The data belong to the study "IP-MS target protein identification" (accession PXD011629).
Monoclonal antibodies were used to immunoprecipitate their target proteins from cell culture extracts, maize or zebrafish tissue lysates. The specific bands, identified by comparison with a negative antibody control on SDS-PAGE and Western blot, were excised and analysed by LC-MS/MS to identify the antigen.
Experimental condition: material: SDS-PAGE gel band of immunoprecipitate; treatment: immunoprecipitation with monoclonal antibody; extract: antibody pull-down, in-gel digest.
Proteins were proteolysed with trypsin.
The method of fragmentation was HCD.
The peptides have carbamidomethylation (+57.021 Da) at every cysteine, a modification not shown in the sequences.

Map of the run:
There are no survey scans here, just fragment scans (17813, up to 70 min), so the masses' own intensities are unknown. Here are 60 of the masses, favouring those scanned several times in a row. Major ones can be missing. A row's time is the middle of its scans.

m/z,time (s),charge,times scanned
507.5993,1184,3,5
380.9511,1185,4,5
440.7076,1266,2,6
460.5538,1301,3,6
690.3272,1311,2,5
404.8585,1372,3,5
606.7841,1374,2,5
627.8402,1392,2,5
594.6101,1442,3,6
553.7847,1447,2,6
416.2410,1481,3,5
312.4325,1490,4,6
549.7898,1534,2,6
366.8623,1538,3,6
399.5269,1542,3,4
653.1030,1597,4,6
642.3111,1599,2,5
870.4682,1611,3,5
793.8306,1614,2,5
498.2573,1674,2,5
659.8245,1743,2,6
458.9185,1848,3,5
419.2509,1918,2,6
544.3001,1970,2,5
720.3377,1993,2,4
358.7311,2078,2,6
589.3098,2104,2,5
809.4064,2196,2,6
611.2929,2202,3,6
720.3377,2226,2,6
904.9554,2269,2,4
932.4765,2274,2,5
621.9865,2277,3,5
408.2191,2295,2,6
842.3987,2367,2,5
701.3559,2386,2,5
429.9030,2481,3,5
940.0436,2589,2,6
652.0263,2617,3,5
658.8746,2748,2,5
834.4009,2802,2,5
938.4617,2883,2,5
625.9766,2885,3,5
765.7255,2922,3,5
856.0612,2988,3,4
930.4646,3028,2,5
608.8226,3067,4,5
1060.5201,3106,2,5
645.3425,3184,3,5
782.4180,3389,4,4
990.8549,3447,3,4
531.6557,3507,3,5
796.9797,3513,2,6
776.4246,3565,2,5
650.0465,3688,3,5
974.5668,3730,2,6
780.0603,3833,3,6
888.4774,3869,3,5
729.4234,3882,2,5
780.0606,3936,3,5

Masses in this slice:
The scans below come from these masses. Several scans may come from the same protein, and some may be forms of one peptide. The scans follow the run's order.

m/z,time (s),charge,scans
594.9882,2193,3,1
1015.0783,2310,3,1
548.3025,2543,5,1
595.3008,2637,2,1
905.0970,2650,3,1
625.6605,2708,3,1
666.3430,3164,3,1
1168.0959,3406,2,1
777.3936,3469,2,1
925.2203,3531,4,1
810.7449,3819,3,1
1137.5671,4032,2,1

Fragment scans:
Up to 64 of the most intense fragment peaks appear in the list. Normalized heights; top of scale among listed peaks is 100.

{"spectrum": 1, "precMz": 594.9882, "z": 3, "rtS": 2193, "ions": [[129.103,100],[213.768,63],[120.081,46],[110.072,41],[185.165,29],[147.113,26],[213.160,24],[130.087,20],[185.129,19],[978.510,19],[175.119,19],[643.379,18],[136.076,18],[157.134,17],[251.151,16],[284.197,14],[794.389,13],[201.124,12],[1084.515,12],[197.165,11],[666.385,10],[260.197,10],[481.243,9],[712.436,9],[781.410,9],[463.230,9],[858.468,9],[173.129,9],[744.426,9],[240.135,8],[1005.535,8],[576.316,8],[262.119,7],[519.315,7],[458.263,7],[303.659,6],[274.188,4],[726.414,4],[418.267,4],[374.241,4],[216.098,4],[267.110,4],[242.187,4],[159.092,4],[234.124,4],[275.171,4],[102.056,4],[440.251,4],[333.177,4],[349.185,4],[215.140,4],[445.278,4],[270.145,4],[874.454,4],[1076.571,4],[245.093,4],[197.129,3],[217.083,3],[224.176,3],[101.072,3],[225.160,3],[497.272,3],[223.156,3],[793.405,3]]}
Suggested sequence: KLSEKLDSTDFTGTIK
Estimated confidence: 0.99
Other candidates: none
From: Transferrin receptor protein 1 (TFRC, P02786, Homo sapiens)
Assigned peaks: y1 (147.113), y2 (260.197), y4 (418.267), y5 (519.315), y6 (666.385), y7 (781.410), y10 (1084.515), b2 (242.187), b4 (458.263), y1-H2O (129.103), y1-NH3 (130.087), y4-NH3(2+) (201.124), b2-H2O (224.176), b2-NH3 (225.160), b4-H2O (440.251), imm E (102.056), imm F (120.081)
Likely interfering peptide: IAFNTPTAVQK/2 at m/z 595.33, with b2 (185.129), y2 (275.171), y3 (374.241), y4 (445.278), y6 (643.379), y7 (744.426), y8 (858.468), y9 (1005.535), y10 (1076.571)

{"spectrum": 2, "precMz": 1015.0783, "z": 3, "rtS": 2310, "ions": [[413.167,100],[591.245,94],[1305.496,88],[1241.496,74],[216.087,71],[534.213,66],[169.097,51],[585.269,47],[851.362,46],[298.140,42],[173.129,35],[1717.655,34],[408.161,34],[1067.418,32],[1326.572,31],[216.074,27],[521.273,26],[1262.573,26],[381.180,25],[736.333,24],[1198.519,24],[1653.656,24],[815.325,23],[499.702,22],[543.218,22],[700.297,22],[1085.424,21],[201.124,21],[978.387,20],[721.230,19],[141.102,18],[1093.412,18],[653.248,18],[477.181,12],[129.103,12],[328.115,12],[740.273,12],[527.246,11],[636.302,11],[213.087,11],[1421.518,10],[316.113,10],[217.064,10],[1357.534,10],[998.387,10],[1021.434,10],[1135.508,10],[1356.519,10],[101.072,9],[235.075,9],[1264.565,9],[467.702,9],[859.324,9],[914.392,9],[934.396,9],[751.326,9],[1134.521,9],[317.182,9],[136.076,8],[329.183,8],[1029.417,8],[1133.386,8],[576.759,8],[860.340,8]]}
Suggested sequence: MEKGEPYM[Dioxidation]SIQPAEDPDDYDDGFSM[Oxidation]K
Estimated confidence: 0.30
Other candidates: M[Dioxidation]EKGEPYMSIQPAEDPDDYDDGFSM[Oxidation]K, 0.05
From: SWI/SNF-related matrix-associated actin-dependent regulator of chromatin subfamily E member 1 (SMARCE1, Q969G3, Homo sapiens), if the peptide is right
Assigned peaks for the leading candidate: y3 (381.180), y5 (585.269), y6 (700.297), y7 (815.325), y7(2+) (408.161), y8 (978.387), y9 (1093.412), y11 (1305.496), y11(2+) (653.248), y15 (1717.655), y15(2+) (859.324), b8 (998.387), b8(2+) (499.702), b9 (1085.424), b9(2+) (543.218), b10 (1198.519), b11 (1326.572), y1-H2O (129.103), y3-CH4SO (317.182), y5-CH4SO (521.273), y6-CH4SO (636.302), y7-CH4SO (751.326), y8-CH4SO (914.392), y9-CH4SO (1029.417), y11-CH4SO (1241.496), y12-CH4SO (1356.519), y15-CH4SO (1653.656), b9-H2O (1067.418), b9-H2O(2+) (534.213), b10-NH3(2+) (591.245), int PA-CO (141.102), int PA (169.097), int SI-CO (173.129), int SI (201.124), int DP (213.087), int SM[Oxidation]-H2O (217.064), int SM[Oxidation] (235.075), int PAE (298.140), int AED (316.113), int DPD (328.115), int SIQ (329.183), int PAED (413.167), int PDDYDD (721.230), imm Q (101.072), imm Y (136.076)

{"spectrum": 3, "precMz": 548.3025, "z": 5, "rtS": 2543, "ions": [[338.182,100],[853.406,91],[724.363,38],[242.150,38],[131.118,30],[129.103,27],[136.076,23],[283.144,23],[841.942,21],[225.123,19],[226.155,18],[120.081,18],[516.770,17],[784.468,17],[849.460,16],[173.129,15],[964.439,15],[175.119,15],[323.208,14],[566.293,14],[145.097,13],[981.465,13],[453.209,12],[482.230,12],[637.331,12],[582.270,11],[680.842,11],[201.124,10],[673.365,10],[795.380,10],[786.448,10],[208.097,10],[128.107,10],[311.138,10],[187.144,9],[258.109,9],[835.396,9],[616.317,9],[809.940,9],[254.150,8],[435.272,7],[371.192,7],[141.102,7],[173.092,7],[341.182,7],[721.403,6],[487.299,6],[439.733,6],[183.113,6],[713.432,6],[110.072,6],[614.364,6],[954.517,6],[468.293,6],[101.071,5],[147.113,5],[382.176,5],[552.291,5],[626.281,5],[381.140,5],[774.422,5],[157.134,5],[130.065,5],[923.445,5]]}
Suggested sequence: VTASSGITIPKPPKPPDKPLMPYM[Oxidation]R
Estimated confidence: 0.80
Other candidates: VTASSGITIPKPPKPPDKPLM[Oxidation]PYMR, 0.05
From: SWI/SNF-related matrix-associated actin-dependent regulator of chromatin subfamily E member 1 (SMARCE1, Q969G3, Homo sapiens)
Assigned peaks for the leading candidate: y1 (175.119), y4 (582.270), y7 (923.445), y11(2+) (680.842), y14(2+) (841.942), y16(2+) (954.517), b2 (201.124), y14-CH4SO(2+) (809.940), b2-H2O (183.113), b3-H2O (254.150), b4-H2O (341.182), a2 (173.129), imm Y (136.076)

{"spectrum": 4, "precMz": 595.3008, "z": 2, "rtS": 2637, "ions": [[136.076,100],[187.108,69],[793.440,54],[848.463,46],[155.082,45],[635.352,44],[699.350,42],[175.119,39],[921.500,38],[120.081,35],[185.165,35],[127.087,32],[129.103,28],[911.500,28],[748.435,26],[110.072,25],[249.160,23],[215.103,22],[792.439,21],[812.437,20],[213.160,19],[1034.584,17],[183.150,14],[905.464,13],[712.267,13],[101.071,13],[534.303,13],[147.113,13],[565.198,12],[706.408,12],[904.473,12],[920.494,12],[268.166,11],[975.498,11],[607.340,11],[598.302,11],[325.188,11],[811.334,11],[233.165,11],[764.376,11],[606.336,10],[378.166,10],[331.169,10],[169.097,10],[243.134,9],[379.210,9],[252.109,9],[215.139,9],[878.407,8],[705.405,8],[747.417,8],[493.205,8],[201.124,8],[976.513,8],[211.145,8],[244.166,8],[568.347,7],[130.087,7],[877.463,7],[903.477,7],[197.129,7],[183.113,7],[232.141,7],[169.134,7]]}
Suggested sequence: DVYLTYM[Oxidation]LR
Estimated confidence: 0.99
Other candidates: none
From: TraB domain-containing protein (TRABD, Q9H4I3, Homo sapiens)
Assigned peaks: y1 (175.119), y4 (598.302), y5 (699.350), y6 (812.437), y7 (975.498), b2 (215.103), b3 (378.166), y4-CH4SO (534.303), y5-CH4SO (635.352), y6-CH4SO (748.435), y7-CH4SO (911.500), a2 (187.108), imm Y (136.076)
Likely interfering peptide: GPLQSVQVFGR/2 at m/z 594.33, with b2 (155.082), y2 (232.141), b3 (268.166), y3 (379.210), y5 (606.336), y6 (705.405), y7 (792.439), y8 (920.494)

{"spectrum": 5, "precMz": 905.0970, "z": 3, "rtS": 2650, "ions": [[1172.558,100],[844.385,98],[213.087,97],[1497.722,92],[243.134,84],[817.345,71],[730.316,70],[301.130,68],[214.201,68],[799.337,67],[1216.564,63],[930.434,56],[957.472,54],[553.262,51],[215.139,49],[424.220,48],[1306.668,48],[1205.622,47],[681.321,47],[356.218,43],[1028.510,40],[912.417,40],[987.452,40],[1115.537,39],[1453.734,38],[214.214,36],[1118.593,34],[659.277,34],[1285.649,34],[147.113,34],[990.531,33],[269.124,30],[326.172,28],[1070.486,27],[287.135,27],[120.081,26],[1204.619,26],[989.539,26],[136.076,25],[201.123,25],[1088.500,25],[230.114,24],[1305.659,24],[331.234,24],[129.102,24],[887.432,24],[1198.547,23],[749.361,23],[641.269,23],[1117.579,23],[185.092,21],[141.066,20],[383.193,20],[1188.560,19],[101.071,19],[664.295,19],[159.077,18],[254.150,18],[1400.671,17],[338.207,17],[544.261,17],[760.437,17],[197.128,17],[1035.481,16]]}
Suggested sequence: no confident match

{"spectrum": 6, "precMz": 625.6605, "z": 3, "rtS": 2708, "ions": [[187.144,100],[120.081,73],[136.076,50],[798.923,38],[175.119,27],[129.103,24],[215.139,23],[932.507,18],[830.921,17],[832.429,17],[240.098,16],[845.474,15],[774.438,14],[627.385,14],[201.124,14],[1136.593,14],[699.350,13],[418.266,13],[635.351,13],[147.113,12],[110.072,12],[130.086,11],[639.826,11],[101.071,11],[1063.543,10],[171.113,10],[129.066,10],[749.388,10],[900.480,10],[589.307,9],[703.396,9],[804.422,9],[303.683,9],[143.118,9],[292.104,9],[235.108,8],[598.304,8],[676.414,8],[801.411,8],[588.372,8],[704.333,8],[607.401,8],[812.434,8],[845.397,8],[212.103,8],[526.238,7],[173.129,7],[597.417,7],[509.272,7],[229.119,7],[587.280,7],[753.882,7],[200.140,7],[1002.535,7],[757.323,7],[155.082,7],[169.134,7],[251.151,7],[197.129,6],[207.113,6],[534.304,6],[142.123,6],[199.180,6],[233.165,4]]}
Relative to scan 4, the neutral mass is about 685.37 Da heavier. The peaks in common include scan 4's y1, y4, y5 and y6. Moved by the same mass: scan 4's b2 to 900.480 (b8 here), b3 to 1063.543 (b9 here).
Suggested sequence: TIVSERDVYLTYM[Oxidation]LR
Estimated confidence: 0.99
Other candidates: none
From: TraB domain-containing protein (TRABD, Q9H4I3, Homo sapiens)
Assigned peaks: y1 (175.119), y4 (598.304), y5 (699.350), y6 (812.434), y13(2+) (830.921), b2 (215.139), b7 (801.411), b8 (900.480), b9 (1063.543), y4-CH4SO (534.304), y5-CH4SO (635.351), y13-CH4SO(2+) (798.923), b2-H2O (197.129), a2 (187.144), imm Y (136.076)

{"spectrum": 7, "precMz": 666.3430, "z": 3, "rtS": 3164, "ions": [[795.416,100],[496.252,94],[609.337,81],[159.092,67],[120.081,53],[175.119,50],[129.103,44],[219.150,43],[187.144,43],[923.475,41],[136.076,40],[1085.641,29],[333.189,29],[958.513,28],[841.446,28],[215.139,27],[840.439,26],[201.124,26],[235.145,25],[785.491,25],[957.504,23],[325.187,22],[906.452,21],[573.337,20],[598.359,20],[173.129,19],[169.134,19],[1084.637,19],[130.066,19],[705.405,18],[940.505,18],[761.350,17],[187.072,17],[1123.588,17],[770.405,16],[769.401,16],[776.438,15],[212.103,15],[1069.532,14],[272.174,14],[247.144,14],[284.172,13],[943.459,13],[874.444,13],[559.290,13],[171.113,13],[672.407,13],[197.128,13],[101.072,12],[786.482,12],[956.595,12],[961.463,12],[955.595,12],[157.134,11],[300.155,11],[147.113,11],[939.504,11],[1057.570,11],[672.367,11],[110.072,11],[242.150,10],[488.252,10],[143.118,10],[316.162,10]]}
Suggested sequence: ADIKEM[Oxidation]GLSLQWLYSAR
Estimated confidence: 0.99
Other candidates: none
From: Transferrin receptor protein 1 (TFRC, P02786, Homo sapiens)
Assigned peaks: y1 (175.119), y3 (333.189), y4 (496.252), y5 (609.337), y6 (795.416), y7 (923.475), y9 (1123.588), b2 (187.072), b3 (300.155), b7 (761.350), b9 (961.463), y3-NH3 (316.162), y7-NH3 (906.452), y14-H2O(2+) (840.439), b9-H2O (943.459), int GL-CO (143.118), int GL (171.113), int LS-CO (173.129), int LS (201.124), int LQ (242.150), imm Q (101.072), imm Y (136.076), imm W (159.092)
Likely interfering peptide: IPNIYAIGDVVAGPM[Oxidation]LAHK/3 at m/z 665.70, with y1 (147.113), y2 (284.172), b3 (325.187), y7 (769.401), y9 (939.504), b9 (957.504)

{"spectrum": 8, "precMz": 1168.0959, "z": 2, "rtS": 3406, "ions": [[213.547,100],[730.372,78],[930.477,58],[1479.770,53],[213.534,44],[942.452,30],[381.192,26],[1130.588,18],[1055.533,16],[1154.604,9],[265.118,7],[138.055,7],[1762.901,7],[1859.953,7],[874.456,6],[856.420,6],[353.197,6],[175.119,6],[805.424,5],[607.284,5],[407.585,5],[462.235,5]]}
Suggested sequence: TSLSSPPWPEVVLPDPVEETR
Estimated confidence: 0.90
Other candidates: none
From: Large ribosomal subunit protein bL21m (MRPL21, Q7Z2W9, Homo sapiens)
Assigned peaks: y1 (175.119), y6 (730.372), y8 (942.452), y9 (1055.533), y10 (1154.604), y13 (1479.770), y15 (1762.901), y16 (1859.953), y16(2+) (930.477), b8 (856.420), int PPW (381.192), int PPWPE (607.284)

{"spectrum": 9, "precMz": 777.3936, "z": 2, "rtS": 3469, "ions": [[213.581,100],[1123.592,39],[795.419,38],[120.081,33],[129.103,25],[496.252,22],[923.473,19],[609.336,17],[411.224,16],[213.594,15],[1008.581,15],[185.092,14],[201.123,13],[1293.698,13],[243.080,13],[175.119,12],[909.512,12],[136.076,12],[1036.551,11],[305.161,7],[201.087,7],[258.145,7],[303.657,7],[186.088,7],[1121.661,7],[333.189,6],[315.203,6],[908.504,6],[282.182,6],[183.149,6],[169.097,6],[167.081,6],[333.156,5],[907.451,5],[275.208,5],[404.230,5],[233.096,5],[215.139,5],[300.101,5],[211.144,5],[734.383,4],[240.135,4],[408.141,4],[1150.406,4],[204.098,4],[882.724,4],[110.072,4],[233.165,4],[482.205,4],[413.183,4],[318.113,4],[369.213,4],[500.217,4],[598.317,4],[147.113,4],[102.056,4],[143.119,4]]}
Against scan 7, the neutral mass is about 443.23 Da lighter. Recurring here: that scan's y1, y3, y4, y5, y6, y7 and y9. Shifted by that mass: scan 7's b7 to 318.113 (b3 here).
Suggested sequence: EMGLSLQWLYSAR
Estimated confidence: 0.99
Other candidates: none
From: Transferrin receptor protein 1 (TFRC, P02786, Homo sapiens)
Assigned peaks: y1 (175.119), y3 (333.189), y4 (496.252), y5 (609.336), y6 (795.419), y7 (923.473), y8 (1036.551), y9 (1123.592), y11 (1293.698), b3 (318.113), b2-H2O (243.080), b3-H2O (300.101), b4-H2O (413.183), b5-H2O (500.217), a1 (102.056), a2 (233.096), int GLS-H2O (240.135), int GLS (258.145), imm Y (136.076)

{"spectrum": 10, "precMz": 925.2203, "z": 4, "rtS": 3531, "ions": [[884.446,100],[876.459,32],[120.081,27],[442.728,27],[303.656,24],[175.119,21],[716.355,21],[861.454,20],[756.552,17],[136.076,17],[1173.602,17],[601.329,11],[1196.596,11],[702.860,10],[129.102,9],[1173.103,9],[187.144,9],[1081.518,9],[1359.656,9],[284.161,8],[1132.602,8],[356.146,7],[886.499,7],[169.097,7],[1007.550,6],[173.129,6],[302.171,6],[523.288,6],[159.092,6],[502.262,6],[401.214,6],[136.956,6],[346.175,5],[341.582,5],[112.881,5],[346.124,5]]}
Suggested sequence: TSLIM[Oxidation]SLVSEEFPEEVPPRAEEITIPADVTPER
Estimated confidence: 0.90
Other candidates: none
From: Mitochondrial Rho GTPase 1 (RHOT1, Q8IXI2, Homo sapiens)
Assigned peaks: y1 (175.119), y3 (401.214), y4 (502.262), y5 (601.329), y6 (716.355), y8 (884.446), y8(2+) (442.728), y21(2+) (1173.103), b3 (302.171), b3-H2O (284.161), int PA (169.097), int SEE (346.124), int PEE (356.146), imm F (120.081), y21(2+) 13C (1173.602)

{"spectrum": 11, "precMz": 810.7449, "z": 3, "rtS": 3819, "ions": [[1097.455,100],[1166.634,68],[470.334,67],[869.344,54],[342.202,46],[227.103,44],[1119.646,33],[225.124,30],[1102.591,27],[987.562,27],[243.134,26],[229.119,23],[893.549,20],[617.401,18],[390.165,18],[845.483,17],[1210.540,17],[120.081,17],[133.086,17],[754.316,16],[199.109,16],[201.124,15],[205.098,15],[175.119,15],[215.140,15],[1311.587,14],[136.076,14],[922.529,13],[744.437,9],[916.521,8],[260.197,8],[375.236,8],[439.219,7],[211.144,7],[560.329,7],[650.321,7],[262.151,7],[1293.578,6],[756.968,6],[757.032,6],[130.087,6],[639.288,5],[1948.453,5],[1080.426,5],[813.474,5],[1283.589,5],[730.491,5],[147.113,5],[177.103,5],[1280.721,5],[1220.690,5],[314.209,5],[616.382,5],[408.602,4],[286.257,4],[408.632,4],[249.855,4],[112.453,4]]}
Suggested sequence: RFGYDDDLDLTPEYLFPLLK
Estimated confidence: 0.99
Other candidates: none
From: Mitochondrial Rho GTPase 1 (RHOT1, Q8IXI2, Homo sapiens)
Assigned peaks: y1 (147.113), y2 (260.197), y4 (470.334), y5 (617.401), y6 (730.491), y7 (893.549), y9 (1119.646), y9(2+) (560.329), y10 (1220.690), b5 (639.288), b6 (754.316), b7 (869.344), b9 (1097.455), b10 (1210.540), b11 (1311.587), y1-NH3 (130.087), b9-NH3 (1080.426), b11-H2O (1293.578), a11 (1283.589), int FG-CO (177.103), int TP (199.109), int DL-CO (201.124), int FG (205.098), int PL (211.144), int LT (215.140), int PE (227.103), int DL (229.119), int LDL (342.202), int PEY (390.165), int PEYLF (650.321), imm F (120.081), imm Y (136.076)

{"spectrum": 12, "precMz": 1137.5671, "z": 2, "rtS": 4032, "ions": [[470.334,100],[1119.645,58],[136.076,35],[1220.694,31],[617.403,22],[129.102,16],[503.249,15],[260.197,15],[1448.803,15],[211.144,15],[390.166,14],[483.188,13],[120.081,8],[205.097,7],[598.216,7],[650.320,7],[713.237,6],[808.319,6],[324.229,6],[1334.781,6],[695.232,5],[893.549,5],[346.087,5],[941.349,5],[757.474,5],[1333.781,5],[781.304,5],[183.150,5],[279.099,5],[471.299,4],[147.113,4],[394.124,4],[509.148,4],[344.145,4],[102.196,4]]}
Compared with scan 11, the neutral mass is about 156.09 Da lighter. Recurring here: scan 11's y1, y2, y4, y5, y7, y9 and y10. Moved by the same mass: scan 11's b5 to 483.188 (b4 here), b6 to 598.216 (b5 here), b7 to 713.237 (b6 here), b9 to 941.349 (b8 here).
Suggested sequence: FGYDDDLDLTPEYLFPLLK
Estimated confidence: 0.99
Other candidates: none
From: Mitochondrial Rho GTPase 1 (RHOT1, Q8IXI2, Homo sapiens)
Assigned peaks: y1 (147.113), y2 (260.197), y4 (470.334), y5 (617.403), y7 (893.549), y9 (1119.645), y10 (1220.694), y11 (1333.781), y12 (1448.803), b2 (205.097), b4 (483.188), b5 (598.216), b6 (713.237), b8 (941.349), y1-H2O (129.102), b6-H2O (695.232), b7-H2O (808.319), int PL-CO (183.150), int PL (211.144), int YD (279.099), int PLL (324.229), int DDL (344.145), int DDD (346.087), int PEY (390.166), int YDD (394.124), int LFPL (471.299), int PEYL (503.249), int YDDD (509.148), int PEYLF (650.320), imm F (120.081), imm Y (136.076), y11 13C (1334.781)

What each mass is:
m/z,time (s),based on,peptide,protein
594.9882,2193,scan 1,KLSEKLDSTDFTGTIK,TFRC
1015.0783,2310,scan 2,MEKGEPYM[Dioxidation]SIQPAEDPDDYDDGFSM[Oxidation]K (only a guess),"SMARCE1, if the peptide is right"
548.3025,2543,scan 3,VTASSGITIPKPPKPPDKPLMPYM[Oxidation]R (site uncertain),SMARCE1
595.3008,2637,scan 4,DVYLTYM[Oxidation]LR,TRABD
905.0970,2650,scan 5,unknown,-
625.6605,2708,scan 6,TIVSERDVYLTYM[Oxidation]LR,TRABD
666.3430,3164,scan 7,ADIKEM[Oxidation]GLSLQWLYSAR,TFRC
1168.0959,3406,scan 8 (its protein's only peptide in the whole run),TSLSSPPWPEVVLPDPVEETR,MRPL21 (rests on one peptide)
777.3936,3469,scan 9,EMGLSLQWLYSAR,TFRC
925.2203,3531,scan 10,TSLIM[Oxidation]SLVSEEFPEEVPPRAEEITIPADVTPER,RHOT1
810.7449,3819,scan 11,RFGYDDDLDLTPEYLFPLLK,RHOT1
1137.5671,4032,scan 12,FGYDDDLDLTPEYLFPLLK,RHOT1

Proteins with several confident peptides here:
- Scans 1, 7 and 9: 3 peptides of Transferrin receptor protein 1 (TFRC, P02786, Homo sapiens). These scans cover residues 130-145 and 630-646 of its 760 residues.
- Scans 4 and 6: 2 peptides of TraB domain-containing protein (TRABD, Q9H4I3, Homo sapiens). These scans cover residues 254-268 of its 376 residues.
- Scans 10, 11 and 12: 3 peptides of Mitochondrial Rho GTPase 1 (RHOT1, Q8IXI2, Homo sapiens). These scans cover residues 18-50 and 273-292 of its 618 residues.